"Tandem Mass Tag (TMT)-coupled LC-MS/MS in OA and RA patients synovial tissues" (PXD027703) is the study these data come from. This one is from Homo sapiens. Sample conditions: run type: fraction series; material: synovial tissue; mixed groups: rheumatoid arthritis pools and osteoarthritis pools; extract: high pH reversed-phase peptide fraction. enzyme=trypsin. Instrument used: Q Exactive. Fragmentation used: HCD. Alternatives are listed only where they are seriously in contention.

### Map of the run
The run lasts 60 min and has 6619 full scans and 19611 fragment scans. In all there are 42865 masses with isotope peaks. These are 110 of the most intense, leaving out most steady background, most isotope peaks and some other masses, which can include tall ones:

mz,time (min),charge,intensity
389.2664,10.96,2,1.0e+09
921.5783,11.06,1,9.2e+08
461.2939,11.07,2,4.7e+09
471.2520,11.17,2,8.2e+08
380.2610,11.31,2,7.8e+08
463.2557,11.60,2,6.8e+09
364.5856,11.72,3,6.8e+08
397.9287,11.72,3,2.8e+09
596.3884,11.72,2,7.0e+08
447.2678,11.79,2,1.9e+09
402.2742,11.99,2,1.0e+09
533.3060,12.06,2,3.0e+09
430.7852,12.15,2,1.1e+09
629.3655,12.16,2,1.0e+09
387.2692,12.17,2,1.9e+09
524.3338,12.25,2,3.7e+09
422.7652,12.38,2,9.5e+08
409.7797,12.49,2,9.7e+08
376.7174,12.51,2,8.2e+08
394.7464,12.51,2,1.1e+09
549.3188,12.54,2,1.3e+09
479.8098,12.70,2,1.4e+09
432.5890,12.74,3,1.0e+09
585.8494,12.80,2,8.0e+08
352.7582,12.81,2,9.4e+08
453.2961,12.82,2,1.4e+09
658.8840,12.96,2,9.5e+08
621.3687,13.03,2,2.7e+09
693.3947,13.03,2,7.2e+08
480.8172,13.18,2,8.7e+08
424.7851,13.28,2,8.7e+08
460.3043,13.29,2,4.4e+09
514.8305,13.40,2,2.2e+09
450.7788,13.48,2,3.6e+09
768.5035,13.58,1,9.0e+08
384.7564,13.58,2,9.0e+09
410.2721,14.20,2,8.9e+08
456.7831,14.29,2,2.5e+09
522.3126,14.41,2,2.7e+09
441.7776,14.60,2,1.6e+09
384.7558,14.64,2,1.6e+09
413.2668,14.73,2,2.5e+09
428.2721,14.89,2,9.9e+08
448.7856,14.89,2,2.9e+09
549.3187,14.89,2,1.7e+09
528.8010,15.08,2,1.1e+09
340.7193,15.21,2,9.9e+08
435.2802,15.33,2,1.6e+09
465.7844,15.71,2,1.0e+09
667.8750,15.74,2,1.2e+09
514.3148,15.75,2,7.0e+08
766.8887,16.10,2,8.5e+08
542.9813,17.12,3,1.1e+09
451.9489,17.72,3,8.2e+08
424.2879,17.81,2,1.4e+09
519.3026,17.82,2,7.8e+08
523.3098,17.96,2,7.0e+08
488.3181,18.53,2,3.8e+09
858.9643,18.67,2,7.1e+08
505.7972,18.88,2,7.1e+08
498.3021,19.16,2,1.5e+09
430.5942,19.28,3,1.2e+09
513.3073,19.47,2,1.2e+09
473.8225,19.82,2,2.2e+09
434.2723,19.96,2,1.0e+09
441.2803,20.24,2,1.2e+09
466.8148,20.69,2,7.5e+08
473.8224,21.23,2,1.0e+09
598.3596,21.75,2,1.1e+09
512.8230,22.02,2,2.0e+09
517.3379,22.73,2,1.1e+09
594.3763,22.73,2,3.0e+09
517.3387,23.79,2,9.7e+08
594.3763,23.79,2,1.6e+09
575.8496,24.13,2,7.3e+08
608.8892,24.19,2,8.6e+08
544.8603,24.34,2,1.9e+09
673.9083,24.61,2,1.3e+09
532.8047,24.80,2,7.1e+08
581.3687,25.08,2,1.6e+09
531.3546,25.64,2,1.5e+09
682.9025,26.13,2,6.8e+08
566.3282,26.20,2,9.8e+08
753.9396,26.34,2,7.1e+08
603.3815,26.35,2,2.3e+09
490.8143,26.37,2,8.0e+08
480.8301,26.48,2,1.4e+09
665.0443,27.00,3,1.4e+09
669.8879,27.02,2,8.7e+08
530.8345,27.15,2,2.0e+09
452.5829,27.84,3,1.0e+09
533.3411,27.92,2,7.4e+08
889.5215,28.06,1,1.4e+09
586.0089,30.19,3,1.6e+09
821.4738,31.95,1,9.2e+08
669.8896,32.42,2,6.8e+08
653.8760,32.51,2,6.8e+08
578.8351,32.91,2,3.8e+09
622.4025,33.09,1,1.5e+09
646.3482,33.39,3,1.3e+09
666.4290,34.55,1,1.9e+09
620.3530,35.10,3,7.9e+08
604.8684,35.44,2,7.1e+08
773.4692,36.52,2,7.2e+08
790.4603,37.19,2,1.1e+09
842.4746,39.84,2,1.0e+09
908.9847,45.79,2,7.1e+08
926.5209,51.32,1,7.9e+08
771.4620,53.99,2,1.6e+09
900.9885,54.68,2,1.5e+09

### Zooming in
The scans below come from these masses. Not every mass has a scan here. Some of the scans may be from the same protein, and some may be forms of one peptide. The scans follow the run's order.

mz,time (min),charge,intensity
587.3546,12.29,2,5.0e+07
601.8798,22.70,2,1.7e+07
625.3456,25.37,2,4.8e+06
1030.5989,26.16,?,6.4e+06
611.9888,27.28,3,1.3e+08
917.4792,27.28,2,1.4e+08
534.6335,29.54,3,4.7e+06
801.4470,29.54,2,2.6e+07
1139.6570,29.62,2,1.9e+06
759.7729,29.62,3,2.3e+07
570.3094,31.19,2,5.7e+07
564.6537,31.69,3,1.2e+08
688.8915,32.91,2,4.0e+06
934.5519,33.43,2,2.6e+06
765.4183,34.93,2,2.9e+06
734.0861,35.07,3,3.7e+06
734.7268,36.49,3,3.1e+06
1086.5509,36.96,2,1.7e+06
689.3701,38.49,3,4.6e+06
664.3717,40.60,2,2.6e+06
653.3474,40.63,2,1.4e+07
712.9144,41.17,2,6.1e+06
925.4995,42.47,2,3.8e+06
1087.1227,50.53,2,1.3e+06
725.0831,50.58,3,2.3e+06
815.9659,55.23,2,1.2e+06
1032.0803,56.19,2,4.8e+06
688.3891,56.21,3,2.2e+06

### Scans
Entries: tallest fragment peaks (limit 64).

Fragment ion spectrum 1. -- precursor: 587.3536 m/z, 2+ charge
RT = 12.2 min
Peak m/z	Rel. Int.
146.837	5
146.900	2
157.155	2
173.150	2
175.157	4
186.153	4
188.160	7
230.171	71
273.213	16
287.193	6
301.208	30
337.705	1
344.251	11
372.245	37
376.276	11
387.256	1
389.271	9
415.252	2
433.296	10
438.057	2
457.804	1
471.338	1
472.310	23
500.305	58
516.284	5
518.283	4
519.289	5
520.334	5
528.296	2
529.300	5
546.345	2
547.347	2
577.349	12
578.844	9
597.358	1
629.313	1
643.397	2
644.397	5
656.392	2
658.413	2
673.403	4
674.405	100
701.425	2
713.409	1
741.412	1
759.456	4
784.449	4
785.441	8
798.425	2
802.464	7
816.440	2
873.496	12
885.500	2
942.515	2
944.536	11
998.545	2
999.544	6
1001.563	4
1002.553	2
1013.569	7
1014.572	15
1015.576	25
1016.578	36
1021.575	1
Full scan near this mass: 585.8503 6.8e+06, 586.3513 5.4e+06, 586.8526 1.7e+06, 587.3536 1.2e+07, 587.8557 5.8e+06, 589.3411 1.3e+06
Peak assignments: 376.276 [y1] | 433.296 [y2] | 520.334 [y3] | 577.349 [y4] | 674.405 [y5] | 337.705 [y5²⁺] | 802.464 [y6] | 873.496 [y7] | 301.208 [b1] | 372.245 [b2] | 500.305 [b3] | 597.358 [b4] | 741.412 [b6] | 798.425 [b7] | 656.392 [y5-H2O] | 784.449 [y6-H2O] | 785.441 [y6-NH3] | 273.213 [a1] | 344.251 [a2] | 472.310 [a3] | 578.844 [precursor-NH3²⁺] | 230.171 [intact tag]
Rank 1: (+229.16)-AAQPGSGK(+229.16)
Probability: 99%

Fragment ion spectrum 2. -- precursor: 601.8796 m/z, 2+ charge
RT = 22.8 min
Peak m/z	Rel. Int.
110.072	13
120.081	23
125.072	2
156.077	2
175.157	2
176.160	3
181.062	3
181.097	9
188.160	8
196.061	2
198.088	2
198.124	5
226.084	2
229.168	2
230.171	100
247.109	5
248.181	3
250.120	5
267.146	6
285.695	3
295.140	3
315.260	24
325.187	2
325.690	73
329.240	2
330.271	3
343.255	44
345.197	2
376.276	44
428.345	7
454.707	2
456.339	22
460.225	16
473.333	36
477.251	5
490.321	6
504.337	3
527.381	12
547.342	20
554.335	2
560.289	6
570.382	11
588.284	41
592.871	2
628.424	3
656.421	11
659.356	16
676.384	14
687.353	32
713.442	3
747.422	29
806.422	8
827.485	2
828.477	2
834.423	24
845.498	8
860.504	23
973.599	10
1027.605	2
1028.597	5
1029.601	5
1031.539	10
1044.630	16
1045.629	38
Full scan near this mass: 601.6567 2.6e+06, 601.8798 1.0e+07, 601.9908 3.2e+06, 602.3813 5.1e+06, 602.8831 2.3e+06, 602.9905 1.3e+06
Peak assignments: 376.276 [y1] | 490.321 [y2] | 547.342 [y3] | 676.384 [y4] | 747.422 [y5] | 860.504 [y6] | 343.255 [b1] | 456.339 [b2] | 527.381 [b3] | 656.421 [b4] | 713.442 [b5] | 827.485 [b6] | 659.356 [y4-NH3] | 315.260 [a1] | 428.345 [a2] | 628.424 [a4] | 592.871 [precursor-H2O²⁺] | 230.171 [intact tag]
Rank 1: (+229.16)-LIAEGNK(+229.16)
Probability: 99%

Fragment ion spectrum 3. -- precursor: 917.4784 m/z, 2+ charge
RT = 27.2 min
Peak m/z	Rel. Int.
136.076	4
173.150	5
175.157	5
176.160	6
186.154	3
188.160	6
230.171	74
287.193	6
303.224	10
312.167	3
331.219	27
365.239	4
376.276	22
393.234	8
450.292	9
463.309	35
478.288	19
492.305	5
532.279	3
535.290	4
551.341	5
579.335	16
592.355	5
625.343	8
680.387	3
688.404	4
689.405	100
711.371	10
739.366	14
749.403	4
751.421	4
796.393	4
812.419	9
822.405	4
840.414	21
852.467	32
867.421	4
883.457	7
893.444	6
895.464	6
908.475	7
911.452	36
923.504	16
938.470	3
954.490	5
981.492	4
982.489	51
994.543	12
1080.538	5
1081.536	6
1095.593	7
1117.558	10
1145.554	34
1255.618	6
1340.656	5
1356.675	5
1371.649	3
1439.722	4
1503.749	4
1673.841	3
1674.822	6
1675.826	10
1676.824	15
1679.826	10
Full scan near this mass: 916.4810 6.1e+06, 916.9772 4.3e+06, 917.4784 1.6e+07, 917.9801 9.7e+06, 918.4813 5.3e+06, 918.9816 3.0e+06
Peak assignments: 376.276 [y1] | 463.309 [y2] | 592.355 [y3] | 689.405 [y4] | 852.467 [y5] | 923.504 [y6] | 994.543 [y7] | 1095.593 [y8] | 1255.618 [y9] | 1356.675 [y10] | 1503.749 [y11] | 331.219 [b1] | 478.288 [b2] | 579.335 [b3] | 739.366 [b4] | 840.414 [b5] | 911.452 [b6] | 982.489 [b7] | 1145.554 [b8] | 1371.649 [b10] | 822.405 [b5-H2O] | 893.444 [b6-H2O] | 303.224 [a1] | 450.292 [a2] | 551.341 [a3] | 711.371 [a4] | 812.419 [a5] | 883.457 [a6] | 954.490 [a7] | 1117.558 [a8] | 908.475 [precursor-H2O²⁺] | 136.076 [imm(Y)] | 230.171 [intact tag]
Rank 1: (+229.16)-TFTC(+57.02)TAAYPESK(+229.16)
Probability: 99%

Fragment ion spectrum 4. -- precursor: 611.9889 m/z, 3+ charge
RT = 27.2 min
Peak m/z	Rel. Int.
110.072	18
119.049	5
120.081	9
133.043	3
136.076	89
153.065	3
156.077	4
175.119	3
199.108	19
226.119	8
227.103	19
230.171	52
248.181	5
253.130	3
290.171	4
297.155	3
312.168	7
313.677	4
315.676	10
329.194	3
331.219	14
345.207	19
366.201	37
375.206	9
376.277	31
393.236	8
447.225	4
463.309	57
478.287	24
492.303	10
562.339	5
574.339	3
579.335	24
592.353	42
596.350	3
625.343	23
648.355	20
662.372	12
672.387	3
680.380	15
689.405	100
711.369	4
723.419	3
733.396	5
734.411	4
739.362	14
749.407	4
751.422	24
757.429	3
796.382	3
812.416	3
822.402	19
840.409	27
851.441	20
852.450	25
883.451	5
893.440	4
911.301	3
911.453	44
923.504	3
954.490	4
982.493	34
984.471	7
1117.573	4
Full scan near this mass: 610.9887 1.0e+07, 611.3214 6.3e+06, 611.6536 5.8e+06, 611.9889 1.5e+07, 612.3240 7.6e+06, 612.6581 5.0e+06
Same neutral mass as scan 3, in a different charge state and at about the same time. Shared peaks include that scan's b5, b6, b7, y1, y2, y3, y4 and y6.
Peak assignments: 376.277 [y1] | 463.309 [y2] | 592.353 [y3] | 689.405 [y4] | 345.207 [y4²⁺] | 923.504 [y6] | 331.219 [b1] | 478.287 [b2] | 579.335 [b3] | 739.362 [b4] | 840.409 [b5] | 911.453 [b6] | 982.493 [b7] | 574.339 [y3-H2O] | 822.402 [b5-H2O] | 893.440 [b6-H2O] | 711.369 [a4] | 812.416 [a5] | 883.451 [a6] | 954.490 [a7] | 199.108 [int PE-CO] | 227.103 [int PE] | 120.081 [imm(F)] | 133.043 [imm(C(cam))] | 136.076 [imm(Y)] | 230.171 [intact tag]
Rank 1: (+229.16)-TFTC(+57.02)TAAYPESK(+229.16)
Probability: 99%
Likely also present: (+229.16)-YVTSAPMPEPQAPGR (3+), giving 175.119 [y1] | 329.194 [y3] | 492.303 [b2] | 625.343 [y6] | 680.380 [b4] | 751.422 [b5] | 851.441 [y8]

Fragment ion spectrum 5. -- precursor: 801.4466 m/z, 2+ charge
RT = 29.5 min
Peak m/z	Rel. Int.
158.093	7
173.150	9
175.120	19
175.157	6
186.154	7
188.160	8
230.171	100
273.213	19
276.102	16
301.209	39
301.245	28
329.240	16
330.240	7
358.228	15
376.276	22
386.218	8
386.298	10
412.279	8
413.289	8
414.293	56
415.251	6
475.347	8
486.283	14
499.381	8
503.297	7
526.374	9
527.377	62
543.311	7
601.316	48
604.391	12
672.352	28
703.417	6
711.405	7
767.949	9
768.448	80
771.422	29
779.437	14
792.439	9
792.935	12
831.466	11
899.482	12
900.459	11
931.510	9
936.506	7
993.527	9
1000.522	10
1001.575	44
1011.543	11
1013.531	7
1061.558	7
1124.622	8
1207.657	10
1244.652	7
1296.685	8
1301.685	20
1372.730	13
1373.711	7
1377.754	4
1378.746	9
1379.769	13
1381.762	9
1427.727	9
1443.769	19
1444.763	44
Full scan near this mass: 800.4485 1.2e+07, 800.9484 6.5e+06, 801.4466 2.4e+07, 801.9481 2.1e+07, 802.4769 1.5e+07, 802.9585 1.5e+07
Peak assignments: 175.120 [y1] | 503.297 [y5] | 703.417 [y7] | 831.466 [y8] | 1001.575 [y10] | 1244.652 [y13] | 1301.685 [y14] | 301.209 [b1] | 358.228 [b2] | 415.251 [b3] | 486.283 [b4] | 601.316 [b5] | 672.352 [b6] | 771.422 [b7] | 899.482 [b8] | 1000.522 [b9] | 158.093 [y1-NH3] | 1296.685 [b13-H2O] | 273.213 [a1] | 330.240 [a2] | 792.439 [precursor-H2O²⁺] | 792.935 [precursor-NH3²⁺] | 230.171 [intact tag]
Rank 1: (+229.16)-AGGADAVQTVTGGLR
Probability: 99%

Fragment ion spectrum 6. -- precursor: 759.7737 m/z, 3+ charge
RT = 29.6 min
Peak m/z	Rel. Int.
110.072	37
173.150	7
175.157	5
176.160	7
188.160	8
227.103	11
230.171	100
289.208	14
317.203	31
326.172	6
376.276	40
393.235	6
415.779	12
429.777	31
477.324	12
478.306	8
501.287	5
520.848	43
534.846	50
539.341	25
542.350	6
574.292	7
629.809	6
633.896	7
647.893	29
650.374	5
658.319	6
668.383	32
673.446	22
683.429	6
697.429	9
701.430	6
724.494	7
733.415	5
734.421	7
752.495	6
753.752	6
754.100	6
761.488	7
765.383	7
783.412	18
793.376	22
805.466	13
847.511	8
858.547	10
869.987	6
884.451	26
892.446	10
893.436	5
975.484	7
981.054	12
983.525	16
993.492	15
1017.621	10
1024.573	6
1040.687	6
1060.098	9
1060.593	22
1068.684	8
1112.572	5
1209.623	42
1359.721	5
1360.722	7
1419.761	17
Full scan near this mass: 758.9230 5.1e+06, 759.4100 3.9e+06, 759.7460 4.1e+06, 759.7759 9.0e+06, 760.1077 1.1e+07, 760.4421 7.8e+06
Peak assignments: 376.276 [y1] | 539.341 [y2] | 668.383 [y3] | 783.412 [y4] | 884.451 [y5] | 983.525 [y6] | 1112.572 [y7] | 1209.623 [y8] | 1419.761 [y10] | 981.054 [y13²⁺] | 317.203 [b1] | 501.287 [b3] | 858.547 [b4] | 429.777 [b4²⁺] | 478.306 [b5²⁺] | 1068.684 [b6] | 534.846 [b6²⁺] | 647.893 [b8²⁺] | 697.429 [b9²⁺] | 805.466 [b11²⁺] | 869.987 [b12²⁺] | 650.374 [y3-H2O] | 289.208 [a1] | 1040.687 [a6] | 754.100 [precursor-NH3³⁺] | 227.103 [int PE] | 326.172 [int PEV] | 542.350 [int PSK(+229.16)] | 230.171 [intact tag]
Rank 1: (+229.16)-SPSK(+229.16)PLPEVTDEYK(+229.16)
Probability: 99%

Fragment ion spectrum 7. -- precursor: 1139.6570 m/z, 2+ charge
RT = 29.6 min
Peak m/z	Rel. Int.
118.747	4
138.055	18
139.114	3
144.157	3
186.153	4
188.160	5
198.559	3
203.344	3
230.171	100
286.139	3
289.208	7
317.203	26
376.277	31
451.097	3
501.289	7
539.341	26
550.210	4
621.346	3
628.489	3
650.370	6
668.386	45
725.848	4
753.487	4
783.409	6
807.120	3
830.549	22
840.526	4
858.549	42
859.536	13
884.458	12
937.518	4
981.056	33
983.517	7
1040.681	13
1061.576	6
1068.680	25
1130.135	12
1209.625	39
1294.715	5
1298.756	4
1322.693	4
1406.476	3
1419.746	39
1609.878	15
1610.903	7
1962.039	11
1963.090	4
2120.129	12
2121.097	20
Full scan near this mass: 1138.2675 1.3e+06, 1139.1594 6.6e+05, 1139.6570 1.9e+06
Peak assignments: 376.277 [y1] | 539.341 [y2] | 668.386 [y3] | 783.409 [y4] | 884.458 [y5] | 983.517 [y6] | 1209.625 [y8] | 1322.693 [y9] | 1419.746 [y10] | 981.056 [y13²⁺] | 317.203 [b1] | 501.289 [b3] | 858.549 [b4] | 1068.680 [b6] | 650.370 [y3-H2O] | 840.526 [b4-H2O] | 289.208 [a1] | 830.549 [a4] | 1130.135 [precursor-H2O²⁺] | 230.171 [intact tag]
Rank 1: (+229.16)-SPSK(+229.16)PLPEVTDEYK(+229.16) as its M+1 isotope
Probability: 99%

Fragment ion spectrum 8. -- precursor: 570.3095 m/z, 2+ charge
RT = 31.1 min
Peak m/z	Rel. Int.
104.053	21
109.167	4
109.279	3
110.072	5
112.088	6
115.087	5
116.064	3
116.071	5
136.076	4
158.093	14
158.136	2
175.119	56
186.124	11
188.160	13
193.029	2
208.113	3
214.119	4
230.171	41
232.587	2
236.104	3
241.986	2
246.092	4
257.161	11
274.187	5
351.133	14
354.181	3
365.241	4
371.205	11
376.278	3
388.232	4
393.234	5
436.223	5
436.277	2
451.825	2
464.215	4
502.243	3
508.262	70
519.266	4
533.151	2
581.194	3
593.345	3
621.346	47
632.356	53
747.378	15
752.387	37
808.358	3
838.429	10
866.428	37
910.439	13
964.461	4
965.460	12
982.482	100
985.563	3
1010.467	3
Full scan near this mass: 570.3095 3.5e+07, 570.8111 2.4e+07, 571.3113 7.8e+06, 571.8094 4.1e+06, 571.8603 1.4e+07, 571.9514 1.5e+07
Peak assignments: 175.119 [y1] | 274.187 [y2] | 388.232 [y3] | 632.356 [y5] | 747.378 [y6] | 393.234 [b1] | 508.262 [b2] | 621.346 [b3] | 752.387 [b4] | 866.428 [b5] | 158.093 [y1-NH3] | 257.161 [y2-NH3] | 371.205 [y3-NH3] | 502.243 [y4-NH3] | 365.241 [a1] | 593.345 [a3] | 186.124 [int NV-CO] | 214.119 [int NV] | 246.092 [int MN] | 104.053 [imm(M)] | 112.088 [imm(R-NH3)] | 136.076 [imm(Y)] | 230.171 [intact tag]
Rank 1: (+229.16)-YDIMNVR
Probability: 99%

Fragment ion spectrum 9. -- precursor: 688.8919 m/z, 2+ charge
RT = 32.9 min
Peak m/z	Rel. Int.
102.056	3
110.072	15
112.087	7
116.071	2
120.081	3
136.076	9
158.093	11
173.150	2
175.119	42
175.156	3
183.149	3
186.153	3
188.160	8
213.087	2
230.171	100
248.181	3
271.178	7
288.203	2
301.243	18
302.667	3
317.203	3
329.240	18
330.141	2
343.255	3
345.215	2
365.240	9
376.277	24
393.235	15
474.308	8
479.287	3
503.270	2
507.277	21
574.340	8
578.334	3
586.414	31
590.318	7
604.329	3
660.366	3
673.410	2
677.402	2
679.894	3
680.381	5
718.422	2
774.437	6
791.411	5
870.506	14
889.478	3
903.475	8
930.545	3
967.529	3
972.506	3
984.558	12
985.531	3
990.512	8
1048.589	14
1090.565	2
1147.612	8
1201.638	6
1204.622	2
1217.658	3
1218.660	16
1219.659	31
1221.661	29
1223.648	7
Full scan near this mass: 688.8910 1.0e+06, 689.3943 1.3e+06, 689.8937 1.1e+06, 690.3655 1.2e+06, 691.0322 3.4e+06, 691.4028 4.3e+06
Peak assignments: 175.119 [y1] | 288.203 [y2] | 474.308 [y4] | 660.366 [y6] | 870.506 [y8] | 984.558 [y9] | 393.235 [b1] | 507.277 [b2] | 604.329 [b3] | 774.437 [b5] | 903.475 [b6] | 990.512 [b7] | 158.093 [y1-NH3] | 271.178 [y2-NH3] | 967.529 [y9-NH3] | 972.506 [b7-H2O] | 365.240 [a1] | 479.287 [a2] | 679.894 [precursor-H2O²⁺] | 680.381 [precursor-NH3²⁺] | 102.056 [imm(E)] | 112.087 [imm(R-NH3)] | 136.076 [imm(Y)] | 230.171 [intact tag]
Rank 1: (+229.16)-YNPIGESVLR
Probability: 99%

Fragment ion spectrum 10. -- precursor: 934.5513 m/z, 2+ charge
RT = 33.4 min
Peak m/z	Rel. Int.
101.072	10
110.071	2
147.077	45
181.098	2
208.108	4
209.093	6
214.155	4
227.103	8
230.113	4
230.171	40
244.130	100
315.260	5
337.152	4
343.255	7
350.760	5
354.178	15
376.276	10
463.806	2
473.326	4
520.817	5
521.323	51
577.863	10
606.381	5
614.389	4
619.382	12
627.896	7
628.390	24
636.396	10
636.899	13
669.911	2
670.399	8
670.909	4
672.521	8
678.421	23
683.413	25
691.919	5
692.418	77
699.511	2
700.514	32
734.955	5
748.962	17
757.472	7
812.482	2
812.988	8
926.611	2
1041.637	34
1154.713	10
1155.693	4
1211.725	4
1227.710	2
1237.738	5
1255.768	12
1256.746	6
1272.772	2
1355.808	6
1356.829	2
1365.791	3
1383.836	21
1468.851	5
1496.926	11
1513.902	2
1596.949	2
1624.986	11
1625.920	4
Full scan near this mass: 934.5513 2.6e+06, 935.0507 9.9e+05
Peak assignments: 147.077 [y1] | 244.130 [y2] | 343.255 [b1] | 700.514 [b2] | 926.611 [b4] | 1041.637 [b5] | 1154.713 [b6] | 577.863 [b6²⁺] | 1255.768 [b7] | 628.390 [b7²⁺] | 1383.836 [b8] | 692.418 [b8²⁺] | 1496.926 [b9] | 748.962 [b9²⁺] | 1624.986 [b10] | 812.988 [b10²⁺] | 227.103 [y2-NH3] | 354.178 [y3-H2O] | 619.382 [b7-H2O²⁺] | 683.413 [b8-H2O²⁺] | 315.260 [a1] | 672.521 [a2] | 230.113 [int TQ] | 101.072 [imm(Q)] | 230.171 [intact tag]
Rank 1: (+229.16)-LK(+229.16)PEDITQIQPQ
Probability: 99%

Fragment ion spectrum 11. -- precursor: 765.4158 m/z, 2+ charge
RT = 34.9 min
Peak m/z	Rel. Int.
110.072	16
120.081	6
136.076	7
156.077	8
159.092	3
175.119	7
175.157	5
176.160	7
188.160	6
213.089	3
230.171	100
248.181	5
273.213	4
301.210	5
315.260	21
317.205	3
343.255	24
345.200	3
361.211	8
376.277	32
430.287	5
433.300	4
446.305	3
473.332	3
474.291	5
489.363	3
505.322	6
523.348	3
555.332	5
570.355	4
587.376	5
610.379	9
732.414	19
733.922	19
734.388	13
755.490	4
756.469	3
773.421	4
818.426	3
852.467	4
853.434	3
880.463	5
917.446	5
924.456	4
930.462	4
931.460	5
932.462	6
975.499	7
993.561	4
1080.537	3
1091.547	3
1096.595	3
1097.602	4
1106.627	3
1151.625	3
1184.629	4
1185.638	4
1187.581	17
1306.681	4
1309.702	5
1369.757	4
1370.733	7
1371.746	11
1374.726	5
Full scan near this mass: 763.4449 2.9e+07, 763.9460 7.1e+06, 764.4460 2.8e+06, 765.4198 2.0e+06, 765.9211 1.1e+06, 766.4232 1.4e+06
Peak assignments: 376.277 [y1] | 523.348 [y2] | 610.379 [y3] | 975.499 [y6] | 1187.581 [y8] | 343.255 [b1] | 555.332 [b3] | 315.260 [a1] | 120.081 [imm(F)] | 136.076 [imm(Y)] | 230.171 [intact tag]
Rank 1: (+229.16)-IPDYSDSFK(+229.16)
Probability: 98%

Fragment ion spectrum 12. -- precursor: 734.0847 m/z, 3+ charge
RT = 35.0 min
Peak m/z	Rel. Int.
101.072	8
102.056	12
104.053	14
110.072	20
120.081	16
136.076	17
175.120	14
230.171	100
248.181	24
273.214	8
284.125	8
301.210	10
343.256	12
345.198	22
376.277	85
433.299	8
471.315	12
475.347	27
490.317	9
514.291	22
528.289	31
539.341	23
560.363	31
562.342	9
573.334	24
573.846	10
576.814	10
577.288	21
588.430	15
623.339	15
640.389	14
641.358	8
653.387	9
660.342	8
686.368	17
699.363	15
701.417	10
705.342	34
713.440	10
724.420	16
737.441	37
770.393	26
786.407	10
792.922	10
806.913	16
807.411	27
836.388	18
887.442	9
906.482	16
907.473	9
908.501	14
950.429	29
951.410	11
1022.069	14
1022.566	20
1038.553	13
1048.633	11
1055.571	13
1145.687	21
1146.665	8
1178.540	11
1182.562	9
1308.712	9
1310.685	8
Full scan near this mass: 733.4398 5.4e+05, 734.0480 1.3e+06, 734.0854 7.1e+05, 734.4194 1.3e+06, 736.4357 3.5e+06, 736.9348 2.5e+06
Peak assignments: 376.277 [y1] | 475.347 [y2] | 588.430 [y3] | 1048.633 [y7] | 1145.687 [y8] | 345.198 [b1] | 1055.571 [b7] | 528.289 [b7²⁺] | 576.814 [b8²⁺] | 806.913 [b12²⁺] | 699.363 [b4-NH3] | 1038.553 [b7-NH3] | 660.342 [b10-NH3²⁺] | 102.056 [imm(E)] | 120.081 [imm(F)] | 230.171 [intact tag] | 807.411 [b12²⁺+i]
Rank 1: (+229.16)-DTNRPLEPPSEFIVK(+229.16)
Probability: 90%

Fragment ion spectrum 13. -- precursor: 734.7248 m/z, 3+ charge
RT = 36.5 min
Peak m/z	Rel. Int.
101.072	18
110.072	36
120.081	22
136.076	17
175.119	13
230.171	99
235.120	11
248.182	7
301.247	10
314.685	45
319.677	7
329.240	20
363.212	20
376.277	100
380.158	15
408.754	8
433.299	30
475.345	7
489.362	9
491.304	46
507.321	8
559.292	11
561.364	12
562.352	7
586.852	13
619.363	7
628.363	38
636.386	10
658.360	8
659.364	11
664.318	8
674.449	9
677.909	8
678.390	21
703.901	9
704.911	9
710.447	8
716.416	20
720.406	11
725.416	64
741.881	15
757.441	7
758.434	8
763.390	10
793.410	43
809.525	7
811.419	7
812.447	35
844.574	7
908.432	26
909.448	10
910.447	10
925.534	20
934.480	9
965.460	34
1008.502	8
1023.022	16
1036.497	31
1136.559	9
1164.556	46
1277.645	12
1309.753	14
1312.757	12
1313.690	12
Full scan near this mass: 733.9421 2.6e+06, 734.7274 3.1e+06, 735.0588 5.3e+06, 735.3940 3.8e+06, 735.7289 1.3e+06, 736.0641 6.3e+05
Peak assignments: 376.277 [y1] | 491.304 [y2] | 628.363 [y3] | 314.685 [y3²⁺] | 725.416 [y4] | 363.212 [y4²⁺] | 812.447 [y5] | 925.534 [y6] | 619.363 [y9²⁺] | 329.240 [b1] | 793.410 [b4] | 908.432 [b5] | 965.460 [b6] | 1036.497 [b7] | 1164.556 [b8] | 1277.645 [b9] | 301.247 [a1] | 1008.502 [a7] | 1136.559 [a8] | 235.120 [int PH] | 101.072 [imm(Q)] | 110.072 [imm(H)] | 136.076 [imm(Y)] | 230.171 [intact tag]
Rank 1: (+229.16)-VYWDN(+0.98)GAQIISPHDK(+229.16)
Probability: 99%

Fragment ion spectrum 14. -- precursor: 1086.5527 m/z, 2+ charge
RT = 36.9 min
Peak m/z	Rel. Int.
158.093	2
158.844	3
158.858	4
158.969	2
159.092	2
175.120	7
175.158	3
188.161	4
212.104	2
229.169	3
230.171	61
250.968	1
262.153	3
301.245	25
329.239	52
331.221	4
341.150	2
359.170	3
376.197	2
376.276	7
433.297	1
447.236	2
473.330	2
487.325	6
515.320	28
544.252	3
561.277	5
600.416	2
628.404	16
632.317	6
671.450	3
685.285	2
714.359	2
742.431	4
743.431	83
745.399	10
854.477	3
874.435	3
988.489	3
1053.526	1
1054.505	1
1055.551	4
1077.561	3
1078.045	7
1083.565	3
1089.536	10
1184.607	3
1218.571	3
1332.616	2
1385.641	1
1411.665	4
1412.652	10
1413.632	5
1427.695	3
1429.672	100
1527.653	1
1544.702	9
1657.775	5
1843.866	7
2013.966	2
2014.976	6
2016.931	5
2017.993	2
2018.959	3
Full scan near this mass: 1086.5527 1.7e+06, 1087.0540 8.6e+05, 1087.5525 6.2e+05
Peak assignments: 175.120 [y1] | 262.153 [y2] | 376.197 [y3] | 447.236 [y4] | 561.277 [y5] | 632.317 [y6] | 745.399 [y7] | 874.435 [y8] | 988.489 [y9] | 1089.536 [y10] | 1218.571 [y11] | 1332.616 [y12] | 1429.672 [y13] | 1544.702 [y14] | 1657.775 [y15] | 1843.866 [y16] | 329.239 [b1] | 515.320 [b2] | 628.404 [b3] | 743.431 [b4] | 1083.565 [b7] | 1184.607 [b8] | 1427.695 [b10] | 158.093 [y1-NH3] | 359.170 [y3-NH3] | 544.252 [y5-NH3] | 1411.665 [y13-H2O] | 1412.652 [y13-NH3] | 1527.653 [y14-NH3] | 301.245 [a1] | 487.325 [a2] | 600.416 [a3] | 1077.561 [precursor-H2O²⁺] | 1078.045 [precursor-NH3²⁺] | 212.104 [int PN] | 341.150 [int PNE] | 685.285 [int PNETNE] | 159.092 [imm(W)] | 230.171 [intact tag]
Rank 1: (+229.16)-VWLDPNETNEIANANSR
Probability: 99%

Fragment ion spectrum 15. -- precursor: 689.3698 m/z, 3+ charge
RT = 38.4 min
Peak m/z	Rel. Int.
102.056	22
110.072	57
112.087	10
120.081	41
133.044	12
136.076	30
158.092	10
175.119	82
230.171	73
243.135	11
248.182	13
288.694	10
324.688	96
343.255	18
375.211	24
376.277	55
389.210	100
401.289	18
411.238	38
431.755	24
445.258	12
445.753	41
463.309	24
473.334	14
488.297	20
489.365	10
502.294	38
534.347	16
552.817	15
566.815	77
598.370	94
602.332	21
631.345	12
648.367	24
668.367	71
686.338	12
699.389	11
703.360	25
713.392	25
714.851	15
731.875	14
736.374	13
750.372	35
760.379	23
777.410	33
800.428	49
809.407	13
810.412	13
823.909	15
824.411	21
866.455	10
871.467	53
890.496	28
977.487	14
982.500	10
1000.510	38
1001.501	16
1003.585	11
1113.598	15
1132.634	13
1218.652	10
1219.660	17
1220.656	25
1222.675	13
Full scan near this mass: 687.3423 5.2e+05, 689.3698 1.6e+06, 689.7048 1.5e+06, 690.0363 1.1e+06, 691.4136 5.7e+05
Peak assignments: -
Rank 1: not identified

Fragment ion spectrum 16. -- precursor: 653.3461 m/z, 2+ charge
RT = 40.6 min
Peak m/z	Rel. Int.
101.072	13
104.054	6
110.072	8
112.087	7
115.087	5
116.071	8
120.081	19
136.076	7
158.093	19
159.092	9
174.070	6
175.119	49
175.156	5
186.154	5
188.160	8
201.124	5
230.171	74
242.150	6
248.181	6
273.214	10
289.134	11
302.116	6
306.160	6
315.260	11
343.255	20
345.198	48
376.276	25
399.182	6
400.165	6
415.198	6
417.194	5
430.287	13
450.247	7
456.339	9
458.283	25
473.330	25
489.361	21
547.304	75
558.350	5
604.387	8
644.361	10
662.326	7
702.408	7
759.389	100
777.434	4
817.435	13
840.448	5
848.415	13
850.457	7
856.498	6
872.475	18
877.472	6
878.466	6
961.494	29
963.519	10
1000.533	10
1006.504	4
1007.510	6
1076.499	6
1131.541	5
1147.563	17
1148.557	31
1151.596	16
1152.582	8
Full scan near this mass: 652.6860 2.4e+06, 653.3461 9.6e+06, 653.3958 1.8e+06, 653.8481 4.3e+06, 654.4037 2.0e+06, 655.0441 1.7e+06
Peak assignments: 175.119 [y1] | 306.160 [y2] | 547.304 [y4] | 662.326 [y5] | 848.415 [y6] | 961.494 [y7] | 345.198 [b1] | 458.283 [b2] | 644.361 [b3] | 759.389 [b4] | 872.475 [b5] | 1000.533 [b6] | 158.093 [y1-NH3] | 289.134 [y2-NH3] | 417.194 [y3-NH3] | 430.287 [a2] | 242.150 [int IQ] | 302.116 [int WD] | 415.198 [int IWD] | 101.072 [imm(Q)] | 104.054 [imm(M)] | 112.087 [imm(R-NH3)] | 159.092 [imm(W)] | 230.171 [intact tag]
Rank 1: (+229.16)-DIWDIQMR
Probability: 99%
Likely also present: (+229.16)-LLMDDLK(+229.16) (2+), giving 376.276 [y1] | 456.339 [b2] | 489.361 [y2] | 604.387 [y3] | 702.408 [b4] | 817.435 [b5] | 850.457 [y5]

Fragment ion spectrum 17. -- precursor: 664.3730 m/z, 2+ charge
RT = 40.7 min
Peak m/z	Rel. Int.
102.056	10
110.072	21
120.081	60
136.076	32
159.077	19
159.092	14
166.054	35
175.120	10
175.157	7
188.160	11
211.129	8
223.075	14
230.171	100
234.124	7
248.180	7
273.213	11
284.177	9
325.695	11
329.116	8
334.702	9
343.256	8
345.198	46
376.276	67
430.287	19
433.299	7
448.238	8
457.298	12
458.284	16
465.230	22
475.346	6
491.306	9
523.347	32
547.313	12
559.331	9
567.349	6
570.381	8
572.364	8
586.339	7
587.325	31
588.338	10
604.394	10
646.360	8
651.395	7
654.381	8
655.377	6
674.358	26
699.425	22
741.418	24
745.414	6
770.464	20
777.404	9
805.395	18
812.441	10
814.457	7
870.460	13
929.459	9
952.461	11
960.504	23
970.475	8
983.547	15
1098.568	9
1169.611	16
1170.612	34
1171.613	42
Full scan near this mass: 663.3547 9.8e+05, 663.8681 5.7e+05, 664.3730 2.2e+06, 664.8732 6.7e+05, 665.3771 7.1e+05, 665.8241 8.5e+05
Peak assignments: 376.276 [y1] | 523.347 [y2] | 654.381 [y3] | 741.418 [y4] | 870.460 [y5] | 983.547 [y6] | 345.198 [b1] | 458.284 [b2] | 587.325 [b3] | 674.358 [b4] | 805.395 [b5] | 952.461 [b6] | 430.287 [a2] | 559.331 [a3] | 646.360 [a4] | 777.404 [a5] | 102.056 [imm(E)] | 120.081 [imm(F)] | 230.171 [intact tag]
Rank 1: (+229.16)-DLESMFK(+229.16)
Probability: 99%

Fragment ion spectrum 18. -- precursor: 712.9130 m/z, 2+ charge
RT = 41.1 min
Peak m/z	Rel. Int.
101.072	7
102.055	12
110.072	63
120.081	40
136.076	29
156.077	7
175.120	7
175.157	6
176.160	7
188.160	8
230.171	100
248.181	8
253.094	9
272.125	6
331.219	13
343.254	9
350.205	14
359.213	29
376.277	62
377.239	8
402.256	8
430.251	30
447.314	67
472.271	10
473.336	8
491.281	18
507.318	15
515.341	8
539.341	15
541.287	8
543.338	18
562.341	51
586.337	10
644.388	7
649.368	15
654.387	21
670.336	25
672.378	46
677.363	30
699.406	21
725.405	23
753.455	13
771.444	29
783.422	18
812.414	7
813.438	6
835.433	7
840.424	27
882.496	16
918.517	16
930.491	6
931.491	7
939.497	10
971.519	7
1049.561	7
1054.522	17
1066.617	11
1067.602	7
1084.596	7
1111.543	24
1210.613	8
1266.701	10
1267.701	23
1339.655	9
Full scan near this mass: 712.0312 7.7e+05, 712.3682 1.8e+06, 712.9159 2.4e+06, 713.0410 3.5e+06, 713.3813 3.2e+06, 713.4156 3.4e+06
Peak assignments: 376.277 [y1] | 507.318 [y2] | 654.387 [y3] | 753.455 [y4] | 882.496 [y5] | 1066.617 [y7] | 359.213 [b1] | 430.251 [b2] | 543.338 [b3] | 672.378 [b4] | 771.444 [b5] | 918.517 [b6] | 1049.561 [b7] | 331.219 [a1] | 402.256 [a2] | 515.341 [a3] | 102.055 [imm(E)] | 120.081 [imm(F)] | 230.171 [intact tag]
Rank 1: (+229.16)-EAIEVFMK(+229.16)
Probability: 90%

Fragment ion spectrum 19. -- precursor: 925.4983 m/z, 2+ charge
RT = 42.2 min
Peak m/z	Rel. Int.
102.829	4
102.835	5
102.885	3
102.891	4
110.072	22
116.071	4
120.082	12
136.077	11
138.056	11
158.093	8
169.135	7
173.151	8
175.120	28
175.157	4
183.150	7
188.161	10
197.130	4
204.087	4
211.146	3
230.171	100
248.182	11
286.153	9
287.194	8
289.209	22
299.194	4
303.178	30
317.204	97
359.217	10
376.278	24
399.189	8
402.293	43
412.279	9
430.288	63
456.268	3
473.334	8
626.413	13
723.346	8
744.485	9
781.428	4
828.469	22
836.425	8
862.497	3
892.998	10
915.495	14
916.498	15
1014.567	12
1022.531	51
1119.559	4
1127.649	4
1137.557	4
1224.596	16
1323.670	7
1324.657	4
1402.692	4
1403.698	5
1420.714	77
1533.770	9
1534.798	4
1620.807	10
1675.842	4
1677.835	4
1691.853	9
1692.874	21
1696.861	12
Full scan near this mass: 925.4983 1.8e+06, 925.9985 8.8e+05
Peak assignments: 175.120 [y1] | 303.178 [y2] | 723.346 [y6] | 836.425 [y7] | 1022.531 [y9] | 1137.557 [y10] | 1224.596 [y11] | 1323.670 [y12] | 1420.714 [y13] | 1533.770 [y14] | 317.204 [b1] | 430.288 [b2] | 626.413 [b4] | 828.469 [b6] | 915.495 [b7] | 1014.567 [b8] | 1127.649 [b9] | 158.093 [y1-NH3] | 286.153 [y2-NH3] | 1119.559 [y10-H2O] | 1402.692 [y13-H2O] | 1403.698 [y13-NH3] | 412.279 [b2-H2O] | 289.209 [a1] | 402.293 [a2] | 916.498 [precursor-H2O²⁺] | 169.135 [int PV-CO] | 183.150 [int LP-CO] | 197.130 [int PV] | 211.146 [int LP] | 399.189 [int PVSD] | 120.082 [imm(F)] | 230.171 [intact tag]
Rank 1: (+229.16)-SLPVSDSVLSGFEQR
Probability: 99%

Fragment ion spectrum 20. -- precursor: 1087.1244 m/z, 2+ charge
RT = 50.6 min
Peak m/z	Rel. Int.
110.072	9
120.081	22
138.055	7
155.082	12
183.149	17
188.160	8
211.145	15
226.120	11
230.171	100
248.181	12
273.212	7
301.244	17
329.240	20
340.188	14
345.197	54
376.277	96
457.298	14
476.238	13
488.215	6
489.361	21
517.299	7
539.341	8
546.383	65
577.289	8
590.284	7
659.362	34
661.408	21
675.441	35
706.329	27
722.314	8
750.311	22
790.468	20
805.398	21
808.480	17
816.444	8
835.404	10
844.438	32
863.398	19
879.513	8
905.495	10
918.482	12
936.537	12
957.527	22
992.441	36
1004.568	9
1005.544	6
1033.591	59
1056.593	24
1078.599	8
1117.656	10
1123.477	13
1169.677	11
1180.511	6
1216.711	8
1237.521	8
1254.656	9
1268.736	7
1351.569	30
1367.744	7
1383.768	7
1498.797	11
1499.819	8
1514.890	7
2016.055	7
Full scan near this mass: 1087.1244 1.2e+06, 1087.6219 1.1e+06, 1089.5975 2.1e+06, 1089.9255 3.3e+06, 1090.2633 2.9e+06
Peak assignments: 376.277 [y1] | 489.361 [y2] | 675.441 [y3] | 790.468 [y4] | 905.495 [y5] | 1004.568 [y6] | 1117.656 [y7] | 1216.711 [y8] | 1514.890 [y11] | 329.240 [b1] | 457.298 [b2] | 659.362 [b4] | 844.438 [b6] | 957.527 [b7] | 1056.593 [b8] | 1169.677 [b9] | 1268.736 [b10] | 1383.768 [b11] | 1498.797 [b12] | 301.244 [a1] | 816.444 [a6] | 1078.599 [precursor-NH3²⁺] | 230.171 [intact tag]
Rank 1: (+229.16)-VQSDGQIVLVDDWIK(+229.16)
Probability: 99%
Likely also present: (+229.16)-DMTEVISSLENANYK(+229.16) (2+), giving 476.238 [b2] | 539.341 [y2] | 577.289 [b3] | 706.329 [b4] | 805.398 [b5] | 918.482 [b6] | 1254.656 [y9] | 1367.744 [y10]

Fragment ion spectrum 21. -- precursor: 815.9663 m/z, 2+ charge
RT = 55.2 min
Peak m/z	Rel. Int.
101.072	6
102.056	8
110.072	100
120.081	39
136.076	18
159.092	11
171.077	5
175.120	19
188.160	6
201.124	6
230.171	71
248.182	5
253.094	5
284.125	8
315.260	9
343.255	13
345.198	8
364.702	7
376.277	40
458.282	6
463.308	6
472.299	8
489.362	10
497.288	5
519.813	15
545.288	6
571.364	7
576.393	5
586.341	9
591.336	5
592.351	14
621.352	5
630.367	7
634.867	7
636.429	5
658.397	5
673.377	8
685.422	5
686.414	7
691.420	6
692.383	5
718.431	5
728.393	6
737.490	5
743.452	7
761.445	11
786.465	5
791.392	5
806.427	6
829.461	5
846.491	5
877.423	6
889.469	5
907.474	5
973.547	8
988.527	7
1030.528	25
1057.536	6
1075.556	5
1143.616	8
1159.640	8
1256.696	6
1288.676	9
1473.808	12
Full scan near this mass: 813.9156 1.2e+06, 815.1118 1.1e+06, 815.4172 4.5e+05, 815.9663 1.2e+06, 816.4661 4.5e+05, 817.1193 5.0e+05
Peak assignments: 175.120 [y1] | 658.397 [y5] | 1159.640 [y10] | 1288.676 [y11] | 343.255 [b1] | 472.299 [b2] | 630.367 [b4] | 743.452 [b5] | 973.547 [b7] | 315.260 [a1] | 101.072 [imm(Q)] | 102.056 [imm(E)] | 230.171 [intact tag]
Rank 1: (+229.16)-LESALTELEQLR
Probability: 90%

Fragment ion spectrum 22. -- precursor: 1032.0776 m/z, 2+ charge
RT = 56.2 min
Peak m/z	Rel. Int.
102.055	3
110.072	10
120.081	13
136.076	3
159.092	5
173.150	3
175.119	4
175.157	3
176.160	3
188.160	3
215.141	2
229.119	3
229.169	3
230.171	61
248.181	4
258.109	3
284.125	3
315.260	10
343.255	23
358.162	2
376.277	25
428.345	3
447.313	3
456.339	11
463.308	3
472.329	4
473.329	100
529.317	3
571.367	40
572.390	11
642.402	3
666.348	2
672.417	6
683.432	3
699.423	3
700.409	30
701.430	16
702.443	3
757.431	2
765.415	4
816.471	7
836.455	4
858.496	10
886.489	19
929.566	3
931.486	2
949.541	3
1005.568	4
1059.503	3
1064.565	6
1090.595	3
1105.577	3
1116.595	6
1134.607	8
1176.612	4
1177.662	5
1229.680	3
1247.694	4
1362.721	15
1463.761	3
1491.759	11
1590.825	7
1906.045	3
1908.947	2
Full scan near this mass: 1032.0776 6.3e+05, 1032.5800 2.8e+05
Peak assignments: 376.277 [y1] | 473.329 [y2] | 816.471 [y5] | 1177.662 [y8] | 343.255 [b1] | 456.339 [b2] | 571.367 [b3] | 700.409 [b4] | 886.489 [b5] | 1134.607 [b7] | 1247.694 [b8] | 1362.721 [b9] | 1491.759 [b10] | 1590.825 [b11] | 683.432 [y4-H2O] | 1116.595 [b7-H2O] | 1229.680 [b8-H2O] | 315.260 [a1] | 428.345 [a2] | 672.417 [a4] | 858.496 [a5] | 1463.761 [a10] | 215.141 [int TL] | 229.119 [int LD] | 358.162 [int LDE] | 102.055 [imm(E)] | 120.081 [imm(F)] | 159.092 [imm(W)] | 230.171 [intact tag]
Rank 1: (+229.16)-LLDEWFTLDEVPK(+229.16)
Probability: 99%

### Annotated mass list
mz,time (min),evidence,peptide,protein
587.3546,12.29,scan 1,(+229.16)-AAQPGSGK(+229.16),SSB
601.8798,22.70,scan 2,(+229.16)-LIAEGNK(+229.16),PGM2
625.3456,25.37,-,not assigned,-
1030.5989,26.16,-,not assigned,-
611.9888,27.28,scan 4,(+229.16)-TFTC(+57.02)TAAYPESK(+229.16),IGHA1
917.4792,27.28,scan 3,(+229.16)-TFTC(+57.02)TAAYPESK(+229.16),IGHA1
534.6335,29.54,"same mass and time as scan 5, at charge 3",(+229.16)-AGGADAVQTVTGGLR,EHD4
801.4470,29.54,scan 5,(+229.16)-AGGADAVQTVTGGLR,EHD4
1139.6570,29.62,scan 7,(+229.16)-SPSK(+229.16)PLPEVTDEYK(+229.16) as its M+1 isotope,SSB
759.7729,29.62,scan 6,(+229.16)-SPSK(+229.16)PLPEVTDEYK(+229.16),SSB
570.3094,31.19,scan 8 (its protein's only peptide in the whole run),(+229.16)-YDIMNVR,TNNT3 (rests on one peptide)
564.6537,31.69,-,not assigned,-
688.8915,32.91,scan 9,(+229.16)-YNPIGESVLR,AMPD2
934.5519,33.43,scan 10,(+229.16)-LK(+229.16)PEDITQIQPQ,ITGB1
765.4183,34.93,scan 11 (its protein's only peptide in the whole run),(+229.16)-IPDYSDSFK(+229.16),BPI (rests on one peptide)
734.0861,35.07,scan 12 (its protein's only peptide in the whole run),(+229.16)-DTNRPLEPPSEFIVK(+229.16),CDH11 (rests on one peptide)
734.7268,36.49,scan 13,(+229.16)-VYWDN(+0.98)GAQIISPHDK(+229.16),PGM2
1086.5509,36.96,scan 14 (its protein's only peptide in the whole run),(+229.16)-VWLDPNETNEIANANSR,RPL19 (rests on one peptide)
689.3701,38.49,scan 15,not assigned,-
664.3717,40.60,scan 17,(+229.16)-DLESMFK(+229.16),EFHD1
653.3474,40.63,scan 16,(+229.16)-DIWDIQMR,GBP2
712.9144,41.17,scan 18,(+229.16)-EAIEVFMK(+229.16),GBP2 (or a close relative)
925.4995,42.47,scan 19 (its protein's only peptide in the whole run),(+229.16)-SLPVSDSVLSGFEQR,C8G (rests on one peptide)
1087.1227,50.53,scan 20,(+229.16)-VQSDGQIVLVDDWIK(+229.16),DHX9
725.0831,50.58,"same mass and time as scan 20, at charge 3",(+229.16)-VQSDGQIVLVDDWIK(+229.16),DHX9
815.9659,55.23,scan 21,(+229.16)-LESALTELEQLR,TPR
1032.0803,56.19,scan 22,(+229.16)-LLDEWFTLDEVPK(+229.16),ESYT2
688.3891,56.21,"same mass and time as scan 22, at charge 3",(+229.16)-LLDEWFTLDEVPK(+229.16),ESYT2

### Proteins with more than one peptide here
- Scans 1, 6 and 7: 2 peptides of Lupus La protein (SSB, P05455). These scans cover residues 92-105 and 345-352 of its 408 residues.
- Scans 2 and 13: 2 peptides of Phosphopentomutase (PGM2, Q96G03). These scans cover residues 38-44 and 176-190 of its 612 residues.
- Scans 16 and 18: 2 peptides of Guanylate-binding protein 2 (GBP2, P32456). These scans cover residues 361-368 and 573-580 of its 591 residues. 1 of the peptides could also come from a close relative.